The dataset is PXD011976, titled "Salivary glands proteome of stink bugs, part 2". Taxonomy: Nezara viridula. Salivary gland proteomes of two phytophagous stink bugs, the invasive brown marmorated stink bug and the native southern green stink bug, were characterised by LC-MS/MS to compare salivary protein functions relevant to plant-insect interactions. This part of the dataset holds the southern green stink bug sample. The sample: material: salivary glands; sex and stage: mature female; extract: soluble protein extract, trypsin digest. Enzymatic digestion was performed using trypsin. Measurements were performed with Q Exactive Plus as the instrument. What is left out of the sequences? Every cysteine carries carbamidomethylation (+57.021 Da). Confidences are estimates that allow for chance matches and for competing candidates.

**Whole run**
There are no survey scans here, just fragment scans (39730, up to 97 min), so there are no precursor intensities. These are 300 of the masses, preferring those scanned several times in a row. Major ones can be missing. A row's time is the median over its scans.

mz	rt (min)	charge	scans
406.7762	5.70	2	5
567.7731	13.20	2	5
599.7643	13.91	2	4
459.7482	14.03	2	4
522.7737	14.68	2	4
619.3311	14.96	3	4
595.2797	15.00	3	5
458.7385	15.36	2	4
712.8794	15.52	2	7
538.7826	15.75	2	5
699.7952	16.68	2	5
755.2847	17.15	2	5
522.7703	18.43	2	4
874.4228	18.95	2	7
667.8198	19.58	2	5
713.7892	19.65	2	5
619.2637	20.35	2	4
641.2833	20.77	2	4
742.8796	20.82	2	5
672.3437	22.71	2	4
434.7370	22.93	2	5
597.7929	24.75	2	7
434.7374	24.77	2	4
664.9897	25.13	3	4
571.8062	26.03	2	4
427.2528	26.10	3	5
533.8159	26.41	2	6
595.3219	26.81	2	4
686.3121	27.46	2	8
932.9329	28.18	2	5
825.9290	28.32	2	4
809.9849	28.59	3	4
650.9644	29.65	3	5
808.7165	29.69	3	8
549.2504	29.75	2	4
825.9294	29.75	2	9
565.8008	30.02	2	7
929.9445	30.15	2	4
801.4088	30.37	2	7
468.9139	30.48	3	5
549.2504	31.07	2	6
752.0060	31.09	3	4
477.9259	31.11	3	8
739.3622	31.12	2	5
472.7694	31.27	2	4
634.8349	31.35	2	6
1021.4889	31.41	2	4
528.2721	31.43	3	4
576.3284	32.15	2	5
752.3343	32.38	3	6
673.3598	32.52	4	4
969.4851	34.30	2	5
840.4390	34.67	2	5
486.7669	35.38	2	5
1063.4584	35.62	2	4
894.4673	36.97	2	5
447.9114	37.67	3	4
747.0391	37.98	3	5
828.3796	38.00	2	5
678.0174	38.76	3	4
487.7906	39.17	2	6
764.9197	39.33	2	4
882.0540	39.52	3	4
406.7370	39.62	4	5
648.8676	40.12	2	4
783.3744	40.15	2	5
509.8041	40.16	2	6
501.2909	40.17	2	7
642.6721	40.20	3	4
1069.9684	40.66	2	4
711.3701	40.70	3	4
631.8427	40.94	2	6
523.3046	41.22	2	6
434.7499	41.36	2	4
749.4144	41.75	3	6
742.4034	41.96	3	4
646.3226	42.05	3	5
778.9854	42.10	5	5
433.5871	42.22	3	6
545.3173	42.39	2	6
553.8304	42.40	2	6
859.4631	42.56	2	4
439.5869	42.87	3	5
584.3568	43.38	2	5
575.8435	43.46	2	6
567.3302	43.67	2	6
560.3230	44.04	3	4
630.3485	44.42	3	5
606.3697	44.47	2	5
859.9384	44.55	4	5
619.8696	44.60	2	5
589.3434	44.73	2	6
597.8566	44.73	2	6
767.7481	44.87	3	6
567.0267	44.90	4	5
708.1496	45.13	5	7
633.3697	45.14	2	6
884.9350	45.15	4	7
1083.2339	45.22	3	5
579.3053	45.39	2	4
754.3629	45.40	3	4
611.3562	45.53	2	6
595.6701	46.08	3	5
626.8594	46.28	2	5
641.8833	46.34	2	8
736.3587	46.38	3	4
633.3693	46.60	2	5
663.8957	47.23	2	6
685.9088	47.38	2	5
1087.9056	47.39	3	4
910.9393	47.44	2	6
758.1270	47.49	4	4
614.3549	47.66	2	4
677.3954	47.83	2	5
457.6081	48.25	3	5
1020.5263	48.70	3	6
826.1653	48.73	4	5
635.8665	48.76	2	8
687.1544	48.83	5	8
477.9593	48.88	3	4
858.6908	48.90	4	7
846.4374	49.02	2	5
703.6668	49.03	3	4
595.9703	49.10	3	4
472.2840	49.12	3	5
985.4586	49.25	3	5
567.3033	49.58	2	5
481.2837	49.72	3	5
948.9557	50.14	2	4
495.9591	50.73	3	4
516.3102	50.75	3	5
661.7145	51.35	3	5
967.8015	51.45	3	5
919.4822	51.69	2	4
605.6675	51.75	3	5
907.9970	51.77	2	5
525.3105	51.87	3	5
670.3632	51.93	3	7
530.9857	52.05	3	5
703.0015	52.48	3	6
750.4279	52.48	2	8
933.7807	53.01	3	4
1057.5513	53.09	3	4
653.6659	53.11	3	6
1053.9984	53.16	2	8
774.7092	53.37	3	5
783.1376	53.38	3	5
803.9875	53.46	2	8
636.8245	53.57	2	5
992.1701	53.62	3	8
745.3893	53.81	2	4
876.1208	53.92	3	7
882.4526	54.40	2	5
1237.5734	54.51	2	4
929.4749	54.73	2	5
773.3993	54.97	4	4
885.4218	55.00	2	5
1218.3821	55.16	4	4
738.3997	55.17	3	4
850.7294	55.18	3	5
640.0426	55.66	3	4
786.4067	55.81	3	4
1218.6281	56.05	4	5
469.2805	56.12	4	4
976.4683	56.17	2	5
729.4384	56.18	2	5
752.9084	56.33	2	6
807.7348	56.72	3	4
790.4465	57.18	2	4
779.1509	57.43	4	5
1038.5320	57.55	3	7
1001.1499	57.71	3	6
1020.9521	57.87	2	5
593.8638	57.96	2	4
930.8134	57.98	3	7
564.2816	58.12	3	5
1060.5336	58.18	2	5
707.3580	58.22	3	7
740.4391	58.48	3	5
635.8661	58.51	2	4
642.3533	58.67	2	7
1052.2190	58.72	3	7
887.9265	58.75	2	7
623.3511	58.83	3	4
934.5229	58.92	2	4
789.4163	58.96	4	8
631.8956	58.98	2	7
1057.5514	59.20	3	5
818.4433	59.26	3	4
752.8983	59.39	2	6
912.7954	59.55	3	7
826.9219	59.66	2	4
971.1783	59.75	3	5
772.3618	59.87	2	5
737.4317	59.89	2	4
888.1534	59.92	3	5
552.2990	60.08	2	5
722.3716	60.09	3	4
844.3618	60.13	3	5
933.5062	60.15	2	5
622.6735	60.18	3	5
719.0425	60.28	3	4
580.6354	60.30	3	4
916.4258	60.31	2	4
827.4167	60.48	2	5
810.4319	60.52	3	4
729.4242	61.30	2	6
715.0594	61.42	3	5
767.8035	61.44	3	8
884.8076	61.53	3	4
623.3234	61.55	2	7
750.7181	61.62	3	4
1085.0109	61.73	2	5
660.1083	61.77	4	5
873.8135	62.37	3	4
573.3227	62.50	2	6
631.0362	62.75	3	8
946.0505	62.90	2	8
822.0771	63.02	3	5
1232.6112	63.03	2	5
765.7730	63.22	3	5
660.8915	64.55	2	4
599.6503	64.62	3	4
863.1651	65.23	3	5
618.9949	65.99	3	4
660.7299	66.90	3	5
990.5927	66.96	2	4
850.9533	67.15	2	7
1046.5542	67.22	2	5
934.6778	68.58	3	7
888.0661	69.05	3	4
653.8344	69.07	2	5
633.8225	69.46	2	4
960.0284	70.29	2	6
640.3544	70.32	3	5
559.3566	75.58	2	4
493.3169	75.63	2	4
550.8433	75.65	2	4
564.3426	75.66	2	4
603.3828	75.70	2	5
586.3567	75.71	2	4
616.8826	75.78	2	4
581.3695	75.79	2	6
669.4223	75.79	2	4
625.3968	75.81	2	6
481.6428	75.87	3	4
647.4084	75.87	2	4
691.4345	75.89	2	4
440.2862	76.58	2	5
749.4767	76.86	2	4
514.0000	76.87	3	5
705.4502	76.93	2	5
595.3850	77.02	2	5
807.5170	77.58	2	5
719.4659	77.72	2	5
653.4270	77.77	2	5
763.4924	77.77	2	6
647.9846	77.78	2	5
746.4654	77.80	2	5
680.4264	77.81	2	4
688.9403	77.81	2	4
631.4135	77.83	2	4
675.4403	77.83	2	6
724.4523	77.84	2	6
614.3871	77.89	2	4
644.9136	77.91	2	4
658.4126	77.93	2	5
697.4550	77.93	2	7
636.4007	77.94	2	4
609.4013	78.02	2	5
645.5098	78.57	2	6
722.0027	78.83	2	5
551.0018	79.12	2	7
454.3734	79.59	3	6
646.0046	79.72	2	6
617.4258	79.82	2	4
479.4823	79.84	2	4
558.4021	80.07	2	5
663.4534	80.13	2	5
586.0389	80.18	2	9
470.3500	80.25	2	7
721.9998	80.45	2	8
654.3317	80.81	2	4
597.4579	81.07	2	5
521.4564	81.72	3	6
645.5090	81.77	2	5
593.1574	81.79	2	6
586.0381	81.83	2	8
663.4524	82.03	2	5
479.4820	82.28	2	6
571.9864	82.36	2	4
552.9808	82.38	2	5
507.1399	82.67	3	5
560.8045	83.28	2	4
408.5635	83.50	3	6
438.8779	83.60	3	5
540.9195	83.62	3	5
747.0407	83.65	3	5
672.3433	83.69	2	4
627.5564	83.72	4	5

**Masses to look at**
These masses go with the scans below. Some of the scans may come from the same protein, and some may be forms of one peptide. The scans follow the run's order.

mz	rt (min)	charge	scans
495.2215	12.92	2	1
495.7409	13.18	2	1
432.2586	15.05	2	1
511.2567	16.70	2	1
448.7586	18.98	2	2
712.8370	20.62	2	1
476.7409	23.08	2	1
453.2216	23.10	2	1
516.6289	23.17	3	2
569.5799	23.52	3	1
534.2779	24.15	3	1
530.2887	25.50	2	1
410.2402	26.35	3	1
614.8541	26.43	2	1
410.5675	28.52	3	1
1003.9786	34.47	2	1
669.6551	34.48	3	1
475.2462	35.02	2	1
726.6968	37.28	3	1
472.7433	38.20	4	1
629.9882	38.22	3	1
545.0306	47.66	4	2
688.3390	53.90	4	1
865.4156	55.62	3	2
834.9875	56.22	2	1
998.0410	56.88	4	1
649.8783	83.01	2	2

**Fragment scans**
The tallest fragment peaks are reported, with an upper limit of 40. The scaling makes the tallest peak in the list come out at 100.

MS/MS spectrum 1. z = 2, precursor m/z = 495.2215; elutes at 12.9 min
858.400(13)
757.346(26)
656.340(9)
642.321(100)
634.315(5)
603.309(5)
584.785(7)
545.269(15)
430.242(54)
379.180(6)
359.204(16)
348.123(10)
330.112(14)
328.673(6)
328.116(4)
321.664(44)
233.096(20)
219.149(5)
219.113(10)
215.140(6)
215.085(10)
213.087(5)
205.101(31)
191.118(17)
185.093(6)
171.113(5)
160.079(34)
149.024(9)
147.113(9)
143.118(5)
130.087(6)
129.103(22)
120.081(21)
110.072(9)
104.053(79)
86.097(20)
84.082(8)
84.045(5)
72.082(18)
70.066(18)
What each peak is: 642.321 y6+, 104.053 imm M, 430.242 y4+, 321.664 y6++, 205.101 a2+, 757.346 y7+, 233.096 b2+, 70.066 imm P, 359.204 y3+, 545.269 y5+, 330.112 b3-H2O+, 858.400 y8+, 348.123 b3+, 215.085 b2-H2O+, 379.180 y7++, 185.093 internal PS, 213.087 internal DP, 328.116 internal DPD
Putative peptide: MTDPDAPSR - 99%

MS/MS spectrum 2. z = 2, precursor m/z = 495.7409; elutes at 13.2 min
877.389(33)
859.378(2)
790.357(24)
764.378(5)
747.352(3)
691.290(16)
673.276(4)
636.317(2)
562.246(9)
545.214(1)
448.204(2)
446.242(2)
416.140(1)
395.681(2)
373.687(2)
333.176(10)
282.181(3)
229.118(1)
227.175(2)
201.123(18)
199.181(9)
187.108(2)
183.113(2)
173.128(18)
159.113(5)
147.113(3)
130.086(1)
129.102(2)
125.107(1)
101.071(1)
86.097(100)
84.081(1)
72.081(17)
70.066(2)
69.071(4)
What each peak is: 86.097 imm L/I, 877.389 y8+, 790.357 y7+, 173.128 a2+, 201.123 b2+, 72.081 imm V, 691.290 y6+, 333.176 y3+, 562.246 y5+, 159.113 internal SV-CO, 673.276 y6-H2O+, 282.181 b3-H2O+, 147.113 y1+, 129.102 y1-H2O+, 448.204 y4+, 859.378 y8-H2O+, 183.113 b2-H2O+, 395.681 y7++, 187.108 internal SV, 229.118 internal VE, 84.081 imm K-NH3, 416.140 internal ENDG, 130.086 y1-NH3+
Putative peptide: ISVENDGEK - 99%

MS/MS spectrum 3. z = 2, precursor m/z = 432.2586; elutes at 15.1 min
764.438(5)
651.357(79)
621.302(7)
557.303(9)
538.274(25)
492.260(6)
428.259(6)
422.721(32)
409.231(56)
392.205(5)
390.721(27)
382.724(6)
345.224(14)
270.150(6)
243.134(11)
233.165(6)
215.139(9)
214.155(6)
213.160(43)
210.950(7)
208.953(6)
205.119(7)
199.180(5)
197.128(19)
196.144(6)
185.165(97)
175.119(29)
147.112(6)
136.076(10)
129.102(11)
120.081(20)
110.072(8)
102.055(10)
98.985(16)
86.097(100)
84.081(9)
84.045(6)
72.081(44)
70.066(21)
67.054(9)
What each peak is: 86.097 imm L/I, 185.165 a2+, 651.357 y5+, 409.231 y3+, 72.081 imm V, 213.160 b2+, 175.119 y1+, 538.274 y4+, 70.066 imm P, 243.134 internal IE, 102.055 imm E, 215.139 internal IE-CO, 110.072 imm H, 382.724 y6++, 84.045 imm E-H2O, 392.205 y3-NH3+, 764.438 y6+
Putative peptide: VIIEPHR - 99%

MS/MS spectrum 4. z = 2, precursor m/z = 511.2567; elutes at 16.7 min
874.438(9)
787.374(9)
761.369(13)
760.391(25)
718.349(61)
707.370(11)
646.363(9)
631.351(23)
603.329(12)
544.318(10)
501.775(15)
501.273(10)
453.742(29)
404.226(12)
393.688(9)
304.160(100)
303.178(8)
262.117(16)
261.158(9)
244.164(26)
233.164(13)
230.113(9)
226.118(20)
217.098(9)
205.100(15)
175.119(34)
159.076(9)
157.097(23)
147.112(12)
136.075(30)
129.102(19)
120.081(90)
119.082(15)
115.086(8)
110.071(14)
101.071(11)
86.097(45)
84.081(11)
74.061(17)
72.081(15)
What each peak is: 120.081 imm F, 86.097 imm L/I, 175.119 y1+, 760.391 y6+, 631.351 y5+, 262.117 b2+, 101.071 imm Q, 544.318 y4+, 874.438 y7+, 303.178 y2+
Putative peptide: FNESQIQR - 99%

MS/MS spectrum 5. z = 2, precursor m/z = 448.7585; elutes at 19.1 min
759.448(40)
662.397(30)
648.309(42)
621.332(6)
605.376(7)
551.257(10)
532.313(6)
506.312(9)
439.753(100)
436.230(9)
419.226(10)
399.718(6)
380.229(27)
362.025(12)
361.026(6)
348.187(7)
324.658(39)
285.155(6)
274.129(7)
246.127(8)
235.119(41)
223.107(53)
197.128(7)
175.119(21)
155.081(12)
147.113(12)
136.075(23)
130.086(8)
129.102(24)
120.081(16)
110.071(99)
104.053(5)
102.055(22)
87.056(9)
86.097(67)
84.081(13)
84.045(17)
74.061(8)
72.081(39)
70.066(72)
What each peak is: 439.753 parent-H2O++, 110.071 imm H, 70.066 imm P, 86.097 imm L/I, 235.119 b2+, 759.448 y7+, 72.081 imm V, 662.397 y6+, 380.229 y7++, 175.119 y1+, 120.081 imm F, 155.081 internal PG, 506.312 y4+, 605.376 y5+, 274.129 b3-H2O+
Putative peptide: HPGVFIAR - 99%

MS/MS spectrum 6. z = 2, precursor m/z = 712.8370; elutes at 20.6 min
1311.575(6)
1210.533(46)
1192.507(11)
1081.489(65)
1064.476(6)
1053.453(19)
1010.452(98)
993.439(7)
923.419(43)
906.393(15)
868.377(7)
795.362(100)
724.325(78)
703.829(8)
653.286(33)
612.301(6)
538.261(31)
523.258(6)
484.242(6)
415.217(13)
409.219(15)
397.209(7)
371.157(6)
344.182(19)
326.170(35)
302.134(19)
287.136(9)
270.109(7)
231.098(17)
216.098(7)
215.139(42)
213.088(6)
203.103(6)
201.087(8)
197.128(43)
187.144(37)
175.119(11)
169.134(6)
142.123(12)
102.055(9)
What each peak is: 795.362 y7+, 1010.452 y9+, 724.325 y6+, 1081.489 y10+, 1210.533 y11+, 197.128 b2-H2O+, 923.419 y8+, 215.139 b2+, 187.144 a2+, 326.170 b3-H2O+, 653.286 y5+, 538.261 y4+, 344.182 b3+, 302.134 internal TEA, 231.098 internal TE, 409.219 y3+, 906.393 y8-NH3+, 415.217 b4+, 175.119 y1+, 287.136 internal ASQ, 102.055 imm E, 703.829 parent-H2O++, 201.087 internal EA, 397.209 b4-H2O+, 216.098 internal SQ, 484.242 b5-H2O+, 203.103 internal TE-CO, 612.301 b6-H2O+, 213.088 internal TE-H2O, 1311.575 y12+
Putative peptide: LTEASQAADESFR - 99%

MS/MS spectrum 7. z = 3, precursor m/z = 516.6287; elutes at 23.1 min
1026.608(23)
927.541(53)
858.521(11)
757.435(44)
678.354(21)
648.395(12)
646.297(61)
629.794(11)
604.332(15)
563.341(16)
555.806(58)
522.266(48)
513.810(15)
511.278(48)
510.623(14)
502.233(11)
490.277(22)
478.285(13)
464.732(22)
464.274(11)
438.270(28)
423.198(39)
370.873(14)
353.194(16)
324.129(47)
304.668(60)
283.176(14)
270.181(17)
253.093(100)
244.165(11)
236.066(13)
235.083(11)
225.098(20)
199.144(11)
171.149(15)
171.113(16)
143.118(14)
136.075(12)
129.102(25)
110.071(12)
What each peak is: 253.093 b2+, 555.806 b10++, 927.541 y8+, 522.266 b5+, 324.129 b3+, 757.435 y6+, 423.198 b4+, 438.270 y4+, 129.102 y1-H2O+, 1026.608 y9+, 490.277 internal GIYR, 678.354 b7+, 225.098 a2+, 270.181 internal AVV, 171.113 y3++, 563.341 y10++, 171.149 internal VV-CO, 604.332 b11++, 513.810 y9++, 510.623 parent-H2O+++, 478.285 y13+++, 648.395 y12++, 136.075 imm Y, 110.071 imm H, 235.083 b2-H2O+, 199.144 internal VV, 244.165 y2+, 464.274 y8++
Putative peptide: DHAVVVGIYRPPPK - 99%

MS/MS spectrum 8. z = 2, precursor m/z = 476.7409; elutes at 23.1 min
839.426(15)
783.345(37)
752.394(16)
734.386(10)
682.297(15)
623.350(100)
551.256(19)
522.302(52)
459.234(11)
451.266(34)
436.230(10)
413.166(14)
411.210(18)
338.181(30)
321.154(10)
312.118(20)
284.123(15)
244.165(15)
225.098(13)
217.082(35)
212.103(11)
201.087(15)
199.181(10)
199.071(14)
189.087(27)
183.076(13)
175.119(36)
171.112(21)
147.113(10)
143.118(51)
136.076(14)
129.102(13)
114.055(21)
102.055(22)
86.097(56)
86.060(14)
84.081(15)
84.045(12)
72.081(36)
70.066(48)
What each peak is: 623.350 y5+, 86.097 imm L/I, 522.302 y4+, 175.119 y1+, 217.082 internal SE, 451.266 y3+, 338.181 y2+, 189.087 internal SE-CO, 102.055 imm E, 114.055 b1+, 312.118 b3-H2O+, 411.210 y7-H2O++, 752.394 y6+, 839.426 y7+, 201.087 b2+, 199.071 internal SE-H2O, 413.166 b4-H2O+, 136.076 imm Y, 86.060 a1+, 183.076 b2-H2O+, 84.045 imm E-H2O, 321.154 y2-NH3+, 734.386 y6-H2O+
Putative peptide: [+42.0106]-ASETAIYR - 99%

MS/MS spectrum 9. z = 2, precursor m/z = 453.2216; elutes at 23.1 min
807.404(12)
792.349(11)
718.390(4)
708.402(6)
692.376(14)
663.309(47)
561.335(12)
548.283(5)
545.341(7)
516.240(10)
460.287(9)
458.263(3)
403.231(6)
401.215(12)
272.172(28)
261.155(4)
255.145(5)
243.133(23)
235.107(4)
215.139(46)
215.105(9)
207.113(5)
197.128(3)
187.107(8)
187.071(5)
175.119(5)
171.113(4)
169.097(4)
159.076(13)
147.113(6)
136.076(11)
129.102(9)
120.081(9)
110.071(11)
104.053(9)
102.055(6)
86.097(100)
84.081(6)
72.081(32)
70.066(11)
What each peak is: 86.097 imm L/I, 663.309 y5+, 215.139 a2+, 272.172 y2+, 243.133 b2+, 401.215 y3+, 70.066 imm P, 792.349 y6+, 516.240 y4+, 120.081 imm F, 102.055 imm E, 175.119 y1+, 255.145 y2-NH3+
Putative peptide: LEFDEPR - 99%
Likely co-fragmented peptide: VDMTSVVR, charge 2, m/z 453.74; its peaks: 460.287 y4+, 561.335 y5+, 692.376 y6+, 807.404 y7+

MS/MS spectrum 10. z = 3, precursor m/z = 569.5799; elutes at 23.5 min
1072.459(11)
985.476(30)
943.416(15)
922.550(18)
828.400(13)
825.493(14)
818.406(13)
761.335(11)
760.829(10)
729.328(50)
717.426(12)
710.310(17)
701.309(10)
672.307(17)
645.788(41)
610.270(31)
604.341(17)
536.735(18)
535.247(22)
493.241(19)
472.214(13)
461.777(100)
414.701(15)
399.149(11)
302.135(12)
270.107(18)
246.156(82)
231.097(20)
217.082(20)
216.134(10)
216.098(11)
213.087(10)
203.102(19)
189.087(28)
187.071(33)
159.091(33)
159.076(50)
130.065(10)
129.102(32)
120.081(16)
What each peak is: 246.156 y2+, 159.076 a2+, 729.328 y7+, 645.788 y12++, 187.071 b2+, 610.270 y11++, 535.247 y5+, 231.097 internal TE, 203.102 internal TE-CO, 536.735 y10++, 270.107 b3-H2O+, 710.310 y13++, 672.307 y6+, 120.081 imm F, 414.701 y8++, 943.416 y9+, 828.400 y8+, 472.214 y9++, 302.135 internal ATE, 761.335 y14++ 13C, 1072.459 y10+, 216.098 y4-NH3++, 399.149 b4-H2O+, 701.309 y13-H2O++, 760.829 y14++, 213.087 internal TE-H2O
Putative peptide: DATEAFEDVGHSSDAR - 99%

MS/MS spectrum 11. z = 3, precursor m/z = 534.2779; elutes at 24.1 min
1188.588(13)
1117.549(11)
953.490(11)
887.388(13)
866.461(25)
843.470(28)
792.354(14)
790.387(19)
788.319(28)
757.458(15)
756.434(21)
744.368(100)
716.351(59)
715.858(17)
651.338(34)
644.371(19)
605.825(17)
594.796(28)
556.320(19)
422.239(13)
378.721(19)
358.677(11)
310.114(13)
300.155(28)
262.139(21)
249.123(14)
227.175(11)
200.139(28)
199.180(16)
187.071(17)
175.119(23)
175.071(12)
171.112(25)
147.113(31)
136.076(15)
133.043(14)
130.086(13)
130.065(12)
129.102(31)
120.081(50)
What each peak is: 744.368 y13++, 651.338 y11++, 129.102 y1-H2O+, 147.113 y1+, 594.796 y10++, 300.155 b3+, 171.112 b2+, 262.139 y2+, 715.858 y12++, 130.086 y1-NH3+, 1188.588 y10+, 1117.549 y9+
Putative peptide: IGELAEEDRVNIDK - 99%

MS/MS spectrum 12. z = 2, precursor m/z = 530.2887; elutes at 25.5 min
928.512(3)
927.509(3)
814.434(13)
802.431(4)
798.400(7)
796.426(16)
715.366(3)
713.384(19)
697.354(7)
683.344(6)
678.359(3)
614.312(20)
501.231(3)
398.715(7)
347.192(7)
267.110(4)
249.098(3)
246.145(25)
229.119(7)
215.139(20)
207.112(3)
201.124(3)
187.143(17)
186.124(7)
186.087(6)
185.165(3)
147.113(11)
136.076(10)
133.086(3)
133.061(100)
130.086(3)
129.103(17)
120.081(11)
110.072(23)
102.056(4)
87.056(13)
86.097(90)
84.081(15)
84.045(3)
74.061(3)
What each peak is: 133.061 y1+, 86.097 imm L/I, 246.145 y2+, 614.312 b6+, 215.139 internal TL, 713.384 b7+, 187.143 internal TL-CO, 796.426 b8-H2O+, 84.081 imm K-NH3, 87.056 imm N, 814.434 b8+, 347.192 y3+, 229.119 y2-NH3+, 186.124 b2+, 398.715 b8-H2O++, 102.056 imm E, 501.231 b5+, 928.512 b9+ 13C, 74.061 imm T, 927.509 b9+, 201.124 internal VT, 84.045 imm E-H2O
Putative peptide: GKEDALVTLN - 99%

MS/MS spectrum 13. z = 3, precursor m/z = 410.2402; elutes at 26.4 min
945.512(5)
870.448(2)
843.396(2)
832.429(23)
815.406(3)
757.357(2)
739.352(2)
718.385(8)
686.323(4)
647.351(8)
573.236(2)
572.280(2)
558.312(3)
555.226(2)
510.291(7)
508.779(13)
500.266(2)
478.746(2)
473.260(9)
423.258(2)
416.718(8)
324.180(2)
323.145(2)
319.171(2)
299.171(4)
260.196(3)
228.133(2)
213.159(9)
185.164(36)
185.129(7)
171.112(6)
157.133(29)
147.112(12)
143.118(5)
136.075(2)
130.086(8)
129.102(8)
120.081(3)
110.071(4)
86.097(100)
What each peak is: 86.097 imm L/I, 185.164 a2+, 157.133 internal AI-CO, 832.429 y7+, 508.779 y9++, 147.112 y1+, 213.159 b2+, 473.260 y8++, 129.102 y1-H2O+, 416.718 y7++, 130.086 y1-NH3+, 647.351 y5+, 718.385 y6+, 185.129 internal AI, 510.291 y4+, 171.112 internal VA, 143.118 internal VA-CO, 945.512 y8+, 299.171 internal AIN, 110.071 imm H, 558.312 y10++, 260.196 y2+, 815.406 y7-NH3+, 228.133 internal IN, 136.075 imm Y, 500.266 y9-NH3++, 323.145 internal NAH, 324.180 y5++, 423.258 y3+
Putative peptide: IVAINAHSYLK - 99%

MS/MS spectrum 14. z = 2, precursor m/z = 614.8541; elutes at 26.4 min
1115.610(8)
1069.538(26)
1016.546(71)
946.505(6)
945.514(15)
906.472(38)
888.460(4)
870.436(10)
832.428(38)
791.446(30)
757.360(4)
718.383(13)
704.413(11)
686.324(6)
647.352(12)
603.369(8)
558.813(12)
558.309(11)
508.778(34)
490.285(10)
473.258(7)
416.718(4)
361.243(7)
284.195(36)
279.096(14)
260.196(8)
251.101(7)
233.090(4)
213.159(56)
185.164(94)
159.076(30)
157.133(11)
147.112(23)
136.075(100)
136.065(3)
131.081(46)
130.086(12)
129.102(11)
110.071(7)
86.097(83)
Same neutral mass as scan 13, in a different charge state and at about the same time. Shared peaks include that scan's y5+, y6+, y7+, y7++, y8+, y8++, y9++ and y10++.
What each peak is: 136.075 imm Y, 185.164 a2+, 86.097 imm L/I, 1016.546 y9+, 213.159 b2+, 832.428 y7+, 284.195 b3+, 508.778 y9++, 147.112 y1+, 945.514 y8+, 718.383 y6+, 558.813 y10++ 13C, 647.352 y5+, 130.086 y1-NH3+, 558.309 y10++, 129.102 y1-H2O+, 260.196 y2+, 1115.610 y10+, 473.258 y8++, 110.071 imm H, 251.101 internal SY, 416.718 y7++, 233.090 internal SY-H2O
Putative peptide: IVAINAHSYLK - 99%
Likely co-fragmented peptide: SAYDSTIETLK, charge 2, m/z 614.31; its peaks: 159.076 b2+, 361.243 y3+, 490.285 y4+, 603.369 y5+, 704.413 y6+, 791.446 y7+, 906.472 y8+, 1069.538 y9+

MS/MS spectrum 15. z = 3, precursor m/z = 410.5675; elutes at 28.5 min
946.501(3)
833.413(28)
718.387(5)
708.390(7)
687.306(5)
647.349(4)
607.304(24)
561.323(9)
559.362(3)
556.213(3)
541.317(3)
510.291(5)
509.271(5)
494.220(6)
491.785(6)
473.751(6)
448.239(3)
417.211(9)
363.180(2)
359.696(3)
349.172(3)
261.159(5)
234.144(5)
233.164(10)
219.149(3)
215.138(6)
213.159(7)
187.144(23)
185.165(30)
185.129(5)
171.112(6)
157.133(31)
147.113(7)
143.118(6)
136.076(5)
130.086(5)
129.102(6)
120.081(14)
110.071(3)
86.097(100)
Against scan 13, the neutral mass is about 0.98 Da heavier. The peaks in common include scan 13's b2+, y1+, y4+, y5+ and y6+. Moved by the same mass, divided by the ion's charge: scan 13's y7+ to 833.413, y7++ to 417.211, y8+ to 946.501, y8++ to 473.751, y9++ to 509.271.
What each peak is: 86.097 imm L/I, 157.133 internal AI-CO, 185.165 a2+, 833.413 y7+, 417.211 y7++, 147.113 y1+, 213.159 b2+, 473.751 y8++, 129.102 y1-H2O+, 171.112 internal VA, 143.118 internal VA-CO, 510.291 y4+, 136.076 imm Y, 509.271 y9++, 130.086 y1-NH3+, 718.387 y6+, 185.129 internal AI, 647.349 y5+, 946.501 y8+, 359.696 y6++, 110.071 imm H
Putative peptide: IVAIN[+0.9840]AHSYLK - 99%

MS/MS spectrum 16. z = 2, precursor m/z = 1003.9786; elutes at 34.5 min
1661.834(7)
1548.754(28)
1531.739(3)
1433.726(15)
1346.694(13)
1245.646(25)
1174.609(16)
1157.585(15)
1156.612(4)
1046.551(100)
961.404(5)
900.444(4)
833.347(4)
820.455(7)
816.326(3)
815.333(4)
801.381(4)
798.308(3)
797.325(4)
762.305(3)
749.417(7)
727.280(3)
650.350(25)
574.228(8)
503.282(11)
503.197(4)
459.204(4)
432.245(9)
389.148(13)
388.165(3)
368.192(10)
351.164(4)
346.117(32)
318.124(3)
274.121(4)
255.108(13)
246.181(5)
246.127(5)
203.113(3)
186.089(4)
What each peak is: 1046.551 y10+, 346.117 b3+, 1548.754 y15+, 1245.646 y12+, 650.350 y6+, 1174.609 y11+, 1433.726 y14+, 1157.585 y11-NH3+, 389.148 internal CID, 1346.694 y13+, 503.282 y5+, 432.245 y4+, 574.228 b5+, 1661.834 y16+, 820.455 y8+, 749.417 y7+, 961.404 b9+, 246.127 internal CI-CO, 246.181 y2+, 459.204 b4+, 815.333 b8-H2O+, 274.121 internal CI, 186.089 b2+, 833.347 b8+, 1531.739 y15-NH3+, 318.124 a3+, 816.326 b8-NH3+, 762.305 b7+, 388.165 internal NCI
Putative peptide: ANCIDSTAQPEAVFAGEVK - 99%

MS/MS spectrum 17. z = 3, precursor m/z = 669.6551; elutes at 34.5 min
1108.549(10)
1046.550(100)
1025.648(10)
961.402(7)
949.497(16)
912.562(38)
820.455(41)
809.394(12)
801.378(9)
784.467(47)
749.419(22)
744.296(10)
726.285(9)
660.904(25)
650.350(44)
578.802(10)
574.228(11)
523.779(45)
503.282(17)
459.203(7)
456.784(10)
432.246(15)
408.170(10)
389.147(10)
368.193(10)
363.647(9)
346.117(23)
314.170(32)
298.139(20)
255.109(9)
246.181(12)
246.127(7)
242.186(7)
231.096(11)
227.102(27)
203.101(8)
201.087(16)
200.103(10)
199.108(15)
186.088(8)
The same neutral mass as scan 16, in a different charge state and at about the same time. Shared peaks include that scan's b9+, y2+, y4+, y5+, y6+, y7+, y8+ and y10+.
What each peak is: 1046.550 y10+, 523.779 y10++, 650.350 y6+, 820.455 y8+, 227.102 internal PE, 346.117 b3+, 749.419 y7+, 298.139 internal PEA, 503.282 y5+, 201.087 internal EA, 949.497 y9+, 432.246 y4+, 199.108 internal PE-CO, 246.181 y2+, 574.228 b5+, 200.103 internal AQ, 744.296 b7-H2O+, 389.147 internal CID, 578.802 y11-H2O++, 186.088 b2+, 961.402 b9+, 459.203 b4+
Putative peptide: ANCIDSTAQPEAVFAGEVK - 99%

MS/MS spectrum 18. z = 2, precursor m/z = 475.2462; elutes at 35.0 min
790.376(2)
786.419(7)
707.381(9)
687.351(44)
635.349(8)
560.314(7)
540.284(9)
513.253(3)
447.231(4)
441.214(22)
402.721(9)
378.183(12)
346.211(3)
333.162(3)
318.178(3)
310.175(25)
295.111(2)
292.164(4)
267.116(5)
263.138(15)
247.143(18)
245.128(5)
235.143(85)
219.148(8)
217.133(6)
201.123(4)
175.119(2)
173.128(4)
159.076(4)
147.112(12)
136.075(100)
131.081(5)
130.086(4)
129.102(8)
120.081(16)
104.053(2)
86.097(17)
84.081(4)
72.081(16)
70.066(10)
What each peak is: 136.075 imm Y, 235.143 a2+, 687.351 y5+, 310.175 y2+, 441.214 y3+, 247.143 internal VF, 120.081 imm F, 72.081 imm V, 263.138 b2+, 378.183 internal FVM, 147.112 y1+, 540.284 y4+, 219.148 internal VF-CO, 129.102 y1-H2O+, 786.419 y6+, 245.128 b2-H2O+, 267.116 internal MY-CO, 130.086 y1-NH3+, 84.081 imm K-NH3, 292.164 y2-H2O+, 346.211 internal VFV, 295.111 internal MY, 104.053 imm M
Putative peptide: YVFVMYK - 99%

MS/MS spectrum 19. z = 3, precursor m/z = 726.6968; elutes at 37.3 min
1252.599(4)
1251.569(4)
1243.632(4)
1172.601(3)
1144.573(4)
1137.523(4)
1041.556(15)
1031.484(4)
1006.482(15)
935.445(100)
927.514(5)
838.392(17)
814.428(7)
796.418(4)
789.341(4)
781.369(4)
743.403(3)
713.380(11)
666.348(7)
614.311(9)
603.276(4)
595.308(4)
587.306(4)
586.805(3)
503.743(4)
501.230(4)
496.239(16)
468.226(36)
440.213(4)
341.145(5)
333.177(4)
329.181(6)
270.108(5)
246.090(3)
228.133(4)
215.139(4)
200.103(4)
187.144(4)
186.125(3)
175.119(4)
Relative to scan 12, the neutral mass is about 1118.51 Da heavier. The peaks in common include scan 12's b2+, b5+, b6+, b7+, b8+ and b9+. Shifted by that mass: that scan's y1+ to 1251.569 (y12+ here).
What each peak is: 935.445 y9+, 468.226 y9++, 838.392 y8+, 496.239 y4+, 1006.482 y10+, 1041.556 b10+, 713.380 b7+, 614.311 b6+, 814.428 b8+, 666.348 y6+, 329.181 internal TLN, 341.145 internal APGD, 270.108 internal PGD, 927.514 b9+, 440.213 internal PGDAV, 781.369 y7+, 595.308 y5+, 187.144 internal TL-CO, 1243.632 b12+, 1137.523 y11+, 228.133 internal LN, 333.177 y3+, 215.139 internal TL, 1251.569 y12+, 603.276 internal PGDAVY, 587.306 b11++ 13C, 503.743 y10++, 501.230 b5+, 796.418 b8-H2O+, 586.805 b11++, 246.090 internal NM, 186.125 b2+, 1172.601 b11+
Putative peptide: GKEDALVTLNMAPGDAVYGEK - 99%

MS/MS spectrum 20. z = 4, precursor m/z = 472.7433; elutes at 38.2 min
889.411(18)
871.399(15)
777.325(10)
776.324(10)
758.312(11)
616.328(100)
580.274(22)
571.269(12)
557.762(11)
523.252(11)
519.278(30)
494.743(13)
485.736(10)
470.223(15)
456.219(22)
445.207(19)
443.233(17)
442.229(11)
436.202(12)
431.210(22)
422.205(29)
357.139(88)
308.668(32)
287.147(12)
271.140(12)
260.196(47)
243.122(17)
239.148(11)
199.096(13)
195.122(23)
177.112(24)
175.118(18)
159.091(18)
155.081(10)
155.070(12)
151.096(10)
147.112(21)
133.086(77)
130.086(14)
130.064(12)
What each peak is: 616.328 y6+, 357.139 internal PGSD, 260.196 y2+, 308.668 y6++, 519.278 y5+, 580.274 b9++, 147.112 y1+, 445.207 b6++, 159.091 imm W, 889.411 b6+, 871.399 b6-H2O+, 470.223 internal PGSDI, 130.086 y1-NH3+, 494.743 b7++, 271.140 internal VGN, 571.269 b9-H2O++, 436.202 b6-H2O++, 758.312 b5-H2O+, 523.252 b8++, 442.229 y9-NH3++, 485.736 b7-H2O++, 155.081 internal PG, 776.324 b5+
Putative peptide: EWHHWLVGNIPGSDIK - 99%

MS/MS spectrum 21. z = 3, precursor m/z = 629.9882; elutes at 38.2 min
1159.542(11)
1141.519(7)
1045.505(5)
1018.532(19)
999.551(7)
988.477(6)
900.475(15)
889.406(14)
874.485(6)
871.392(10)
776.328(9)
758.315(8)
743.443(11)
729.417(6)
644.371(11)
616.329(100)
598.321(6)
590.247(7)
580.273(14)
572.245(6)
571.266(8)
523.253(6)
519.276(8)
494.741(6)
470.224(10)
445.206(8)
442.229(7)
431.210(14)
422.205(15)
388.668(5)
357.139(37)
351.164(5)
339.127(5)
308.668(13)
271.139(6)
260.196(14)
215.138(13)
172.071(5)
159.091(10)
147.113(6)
Same neutral mass as scan 20, in a different charge state and at about the same time. The peaks in common include that scan's b7++, b8++, b9++, y1+, y2+, y5+, y6+ and y6++.
What each peak is: 616.329 y6+, 357.139 internal PGSD, 900.475 y9+, 580.273 b9++, 889.406 b6+, 260.196 y2+, 308.668 y6++, 1159.542 b9+, 470.224 internal PGSDI, 871.392 b6-H2O+, 159.091 imm W, 776.328 b5+, 519.276 y5+, 445.206 b6++, 758.315 b5-H2O+, 571.266 b9-H2O++, 590.247 b4+, 442.229 y9-NH3++, 1141.519 b9-H2O+, 999.551 y10+, 147.113 y1+, 271.139 internal VGN, 988.477 b7+, 598.321 y6-H2O+, 494.741 b7++, 729.417 y7+, 523.253 b8++, 1045.505 b8+, 172.071 internal GN, 388.668 b5++
Putative peptide: EWHHWLVGNIPGSDIK - 99%

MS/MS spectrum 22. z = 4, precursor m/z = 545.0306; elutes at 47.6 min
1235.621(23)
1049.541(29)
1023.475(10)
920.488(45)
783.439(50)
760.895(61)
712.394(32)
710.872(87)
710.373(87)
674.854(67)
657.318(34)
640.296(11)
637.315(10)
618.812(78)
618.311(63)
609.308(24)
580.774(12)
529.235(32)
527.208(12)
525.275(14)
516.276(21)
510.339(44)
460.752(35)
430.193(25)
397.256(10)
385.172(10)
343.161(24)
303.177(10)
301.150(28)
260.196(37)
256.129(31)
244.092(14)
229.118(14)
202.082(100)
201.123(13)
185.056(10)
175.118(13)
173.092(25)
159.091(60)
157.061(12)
What each peak is: no ion series assigned
Putative peptide: no confident match

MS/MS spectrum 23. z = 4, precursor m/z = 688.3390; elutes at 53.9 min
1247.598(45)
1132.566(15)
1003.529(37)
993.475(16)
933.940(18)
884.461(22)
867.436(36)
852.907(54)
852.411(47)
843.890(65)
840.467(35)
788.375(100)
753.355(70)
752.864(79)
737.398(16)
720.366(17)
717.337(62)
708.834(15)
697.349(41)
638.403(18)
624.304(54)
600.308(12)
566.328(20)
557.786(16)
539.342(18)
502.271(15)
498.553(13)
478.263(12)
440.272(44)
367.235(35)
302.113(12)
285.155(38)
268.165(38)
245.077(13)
What each peak is: 788.375 y13++, 752.864 y12++, 843.890 y14-NH3++, 717.337 y11++, 624.304 y10++, 852.907 y14++ 13C, 852.411 y14++, 1247.598 y10+, 440.272 y3+, 285.155 b3+, 1003.529 y8+, 867.436 b9-NH3+, 840.467 y7+, 884.461 b9+, 566.328 b6+, 539.342 y4+, 638.403 y5+, 933.940 y15++, 720.366 b8-NH3+, 737.398 b8+, 557.786 y9-H2O++, 1132.566 y9+, 708.834 y11-NH3++, 502.271 y8++, 245.077 internal DE, 302.113 internal WD, 478.263 b5-NH3+
Putative peptide: LGNPIAGNFYQAAWDEYSDVVHKR - 99%

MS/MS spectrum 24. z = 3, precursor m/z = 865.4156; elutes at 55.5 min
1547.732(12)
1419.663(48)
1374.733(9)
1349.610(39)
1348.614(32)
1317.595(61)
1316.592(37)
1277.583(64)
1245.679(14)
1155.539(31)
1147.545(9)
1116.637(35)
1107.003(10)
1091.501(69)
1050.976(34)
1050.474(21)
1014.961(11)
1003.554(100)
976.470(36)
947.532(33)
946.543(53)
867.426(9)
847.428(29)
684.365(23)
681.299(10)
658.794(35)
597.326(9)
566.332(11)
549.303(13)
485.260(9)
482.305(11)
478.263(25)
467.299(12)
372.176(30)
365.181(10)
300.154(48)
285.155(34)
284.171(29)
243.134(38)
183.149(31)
Compared with scan 23, the neutral mass is about 156.10 Da lighter. Recurring here: that scan's b3+ and b6+. Shifted by that mass: that scan's y3+ to 284.171 (y2+ here), y5+ to 482.305 (y4+ here), y7+ to 684.365 (y6+ here), y8+ to 847.428 (y7+ here), y9+ to 976.470 (y8+ here).
What each peak is: 1091.501 y9+, 1277.583 y10+, 1419.663 y12+, 1349.610 y11+ 13C, 976.470 y8+, 1050.976 y18++ 13C, 285.155 b3+, 1348.614 y11+, 1155.539 y20++, 847.428 y7+, 284.171 y2+, 478.263 b5-NH3+, 684.365 y6+, 1050.474 y18++, 549.303 b6-NH3+, 1547.732 y13+, 566.332 b6+, 482.305 y4+, 1014.961 y17++, 1107.003 y19++, 365.181 b4-NH3+, 597.326 y5+, 867.426 b9-NH3+
Putative peptide: LGNPIAGNFYQAAWDEYSDVVHK - 99%

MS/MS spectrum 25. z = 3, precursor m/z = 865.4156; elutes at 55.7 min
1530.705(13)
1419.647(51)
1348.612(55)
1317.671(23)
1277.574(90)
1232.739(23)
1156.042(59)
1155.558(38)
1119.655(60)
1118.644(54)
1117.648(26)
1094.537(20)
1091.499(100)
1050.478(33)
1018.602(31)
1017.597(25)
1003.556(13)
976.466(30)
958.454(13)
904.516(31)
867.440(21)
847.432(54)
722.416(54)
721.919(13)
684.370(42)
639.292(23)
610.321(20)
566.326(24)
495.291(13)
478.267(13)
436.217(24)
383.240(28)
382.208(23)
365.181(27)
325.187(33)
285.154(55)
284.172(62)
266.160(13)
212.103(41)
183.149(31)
The same precursor as scan 24 and at about the same time. Shared peaks include that scan's y7+, y8+, y9+, y10+, y11+, y12+, y18++ and y20++.
What each peak is: 1091.499 y9+, 1277.574 y10+, 284.172 y2+, 285.154 b3+, 1348.612 y11+, 847.432 y7+, 1419.647 y12+, 684.370 y6+, 212.103 internal NP, 1155.558 y20++, 325.187 internal NPI, 1050.478 y18++, 976.466 y8+, 383.240 y3+, 365.181 b4-NH3+, 566.326 b6+, 1317.671 b13+, 639.292 y10++, 382.208 b4+, 867.440 b9-NH3+, 958.454 y8-H2O+, 478.267 b5-NH3+, 495.291 b5+, 266.160 y2-H2O+, 1530.705 y13-NH3+
Putative peptide: LGNPIAGNFYQAAWDEYSDVVHK - 99%

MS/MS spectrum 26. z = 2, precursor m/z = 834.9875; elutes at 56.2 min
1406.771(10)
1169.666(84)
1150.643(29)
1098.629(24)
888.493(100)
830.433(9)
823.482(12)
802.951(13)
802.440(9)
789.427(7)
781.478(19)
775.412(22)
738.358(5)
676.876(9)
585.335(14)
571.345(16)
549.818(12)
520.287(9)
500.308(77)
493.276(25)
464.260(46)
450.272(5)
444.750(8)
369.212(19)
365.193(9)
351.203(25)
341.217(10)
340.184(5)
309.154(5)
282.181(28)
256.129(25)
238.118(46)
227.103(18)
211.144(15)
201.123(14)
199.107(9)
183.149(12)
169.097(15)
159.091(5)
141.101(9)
What each peak is: 888.493 b8+, 1169.666 b11+, 500.308 y5+, 464.260 b4+, 238.118 internal PAS-H2O, 282.181 internal PIA, 256.129 internal PAS, 493.276 b9++, 1098.629 b10+, 775.412 b7+, 369.212 internal PASI, 781.478 y8+, 571.345 y6+, 211.144 internal LP, 169.097 internal AP, 201.123 internal SI, 585.335 b11++, 183.149 internal LP-CO, 549.818 b10++, 1406.771 b14-H2O+, 365.193 b3+, 141.101 internal AP-CO, 444.750 b8++, 450.272 internal PIAPA
Putative peptide: HQVVPDVLPIAPASIL - 90%

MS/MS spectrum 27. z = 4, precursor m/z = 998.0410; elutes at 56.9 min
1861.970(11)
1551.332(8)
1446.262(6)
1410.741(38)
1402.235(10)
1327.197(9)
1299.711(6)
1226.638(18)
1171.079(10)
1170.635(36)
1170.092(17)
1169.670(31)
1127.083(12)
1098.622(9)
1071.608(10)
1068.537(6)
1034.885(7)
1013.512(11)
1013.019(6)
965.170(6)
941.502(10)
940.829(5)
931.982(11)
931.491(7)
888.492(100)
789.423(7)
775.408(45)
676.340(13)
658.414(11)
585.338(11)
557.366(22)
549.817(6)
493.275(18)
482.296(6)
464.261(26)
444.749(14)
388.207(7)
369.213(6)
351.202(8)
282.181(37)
Against scan 26, the neutral mass is about 2320.17 Da heavier. Shared peaks include that scan's b7+, b8+, b8++, b9++, b10+, b10++, b11+ and b11++.
What each peak is: 888.492 b8+, 775.408 b7+, 1410.741 y26++, 282.181 internal PIA, 1170.635 b22++, 1169.670 b11+, 464.261 b4+, 557.366 y5+, 493.275 b9++, 1226.638 y22++, 1170.092 y21++, 444.749 b8++, 676.340 b6+, 1861.970 y17+, 585.338 b11++, 658.414 y6+, 1013.512 y18++ 13C, 1402.235 y26-NH3++, 1071.608 y10+, 1098.622 b10+, 1551.332 y29++, 931.491 y17++, 388.207 b7++, 1299.711 y12+, 1446.262 y27++, 482.296 internal PASIL, 1013.019 y18++, 549.817 b10++, 369.213 internal PASI, 1068.537 y19-NH3++, 940.829 y26+++
Putative peptide: HQVVPDVLPIAPASILSVQYPDHNVDLGNELTPTIVK - 90%

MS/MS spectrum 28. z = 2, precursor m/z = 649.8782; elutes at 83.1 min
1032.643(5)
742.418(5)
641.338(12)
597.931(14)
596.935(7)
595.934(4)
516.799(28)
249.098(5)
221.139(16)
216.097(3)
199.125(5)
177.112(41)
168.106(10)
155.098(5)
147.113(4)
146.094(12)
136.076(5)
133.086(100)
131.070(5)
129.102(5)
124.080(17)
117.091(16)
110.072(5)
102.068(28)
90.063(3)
What each peak is: no ion series assigned
Putative peptide: no peptide assigned

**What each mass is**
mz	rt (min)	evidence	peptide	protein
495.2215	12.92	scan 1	MTDPDAPSR	Uncharacterized protein (A0A9P0MUY2)
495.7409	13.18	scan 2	ISVENDGEK	rRNA 2'-O-methyltransferase fibrillarin (A0A9P0H6B4)
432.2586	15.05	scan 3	VIIEPHR	rRNA 2'-O-methyltransferase fibrillarin (A0A9P0H6B4)
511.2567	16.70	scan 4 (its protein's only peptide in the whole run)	FNESQIQR	NADP-dependent oxidoreductase domain-containing protein (A0A9P0HS51) (rests on one peptide)
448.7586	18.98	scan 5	HPGVFIAR	rRNA 2'-O-methyltransferase fibrillarin (A0A9P0H6B4)
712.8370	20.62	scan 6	LTEASQAADESFR	Tropomyosin (A0A9P0MXV0)
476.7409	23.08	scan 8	[+42.0106]-ASETAIYR	Cytochrome b5 (A0A9P0H2B7)
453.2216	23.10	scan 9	LEFDEPR	Uncharacterized protein (A0A9P0MUY2)
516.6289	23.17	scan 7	DHAVVVGIYRPPPK	rRNA 2'-O-methyltransferase fibrillarin (A0A9P0H6B4)
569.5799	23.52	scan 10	DATEAFEDVGHSSDAR	Cytochrome b5 (A0A9P0H2B7)
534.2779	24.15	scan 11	IGELAEEDRVNIDK	Cytochrome b5 (A0A9P0H2B7)
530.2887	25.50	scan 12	GKEDALVTLN	rRNA 2'-O-methyltransferase fibrillarin (A0A9P0H6B4)
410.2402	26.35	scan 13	IVAINAHSYLK	rRNA 2'-O-methyltransferase fibrillarin (A0A9P0H6B4)
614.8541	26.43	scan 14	IVAINAHSYLK	rRNA 2'-O-methyltransferase fibrillarin (A0A9P0H6B4)
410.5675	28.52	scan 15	IVAIN[+0.9840]AHSYLK	rRNA 2'-O-methyltransferase fibrillarin (A0A9P0H6B4)
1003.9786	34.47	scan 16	ANCIDSTAQPEAVFAGEVK	rRNA 2'-O-methyltransferase fibrillarin (A0A9P0H6B4)
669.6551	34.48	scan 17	ANCIDSTAQPEAVFAGEVK	rRNA 2'-O-methyltransferase fibrillarin (A0A9P0H6B4)
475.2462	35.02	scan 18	YVFVMYK	Uncharacterized protein (A0A9P0MUY2)
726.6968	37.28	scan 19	GKEDALVTLNMAPGDAVYGEK	rRNA 2'-O-methyltransferase fibrillarin (A0A9P0H6B4)
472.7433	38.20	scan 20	EWHHWLVGNIPGSDIK	Uncharacterized protein (A0A9P0MUY2)
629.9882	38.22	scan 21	EWHHWLVGNIPGSDIK	Uncharacterized protein (A0A9P0MUY2)
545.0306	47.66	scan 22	unassigned	-
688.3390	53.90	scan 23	LGNPIAGNFYQAAWDEYSDVVHKR	Uncharacterized protein (A0A9P0MUY2)
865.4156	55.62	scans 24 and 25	LGNPIAGNFYQAAWDEYSDVVHK	Uncharacterized protein (A0A9P0MUY2)
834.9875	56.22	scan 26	HQVVPDVLPIAPASIL	Uncharacterized protein (A0A9P0MUY2)
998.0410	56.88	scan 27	HQVVPDVLPIAPASILSVQYPDHNVDLGNELTPTIVK	Uncharacterized protein (A0A9P0MUY2)
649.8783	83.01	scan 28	unassigned	-

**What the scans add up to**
- Scans 1, 9, 18, 20, 21, 23, 24, 25, 26 and 27: 8 peptides of Uncharacterized protein (NEZAVI_LOCUS12826, A0A9P0MUY2). These scans cover residues 28-64, 83-91, 98-113, 135-141, 146-152 and 175-198 of its 200 residues.
- Scans 2, 3, 5, 7, 12, 13, 14, 15, 16, 17 and 19: 8 peptides of rRNA 2'-O-methyltransferase fibrillarin (NEZAVI_LOCUS6335, A0A9P0H6B4). These scans cover residues 78-113, 115-123, 237-247, 258-276 and 297-310 of its 312 residues.
- Scans 8, 10 and 11: 3 peptides of Cytochrome b5 (NEZAVI_LOCUS1190, A0A9P0H2B7). These scans cover residues 2-9, 54-69 and 77-90 of its 133 residues.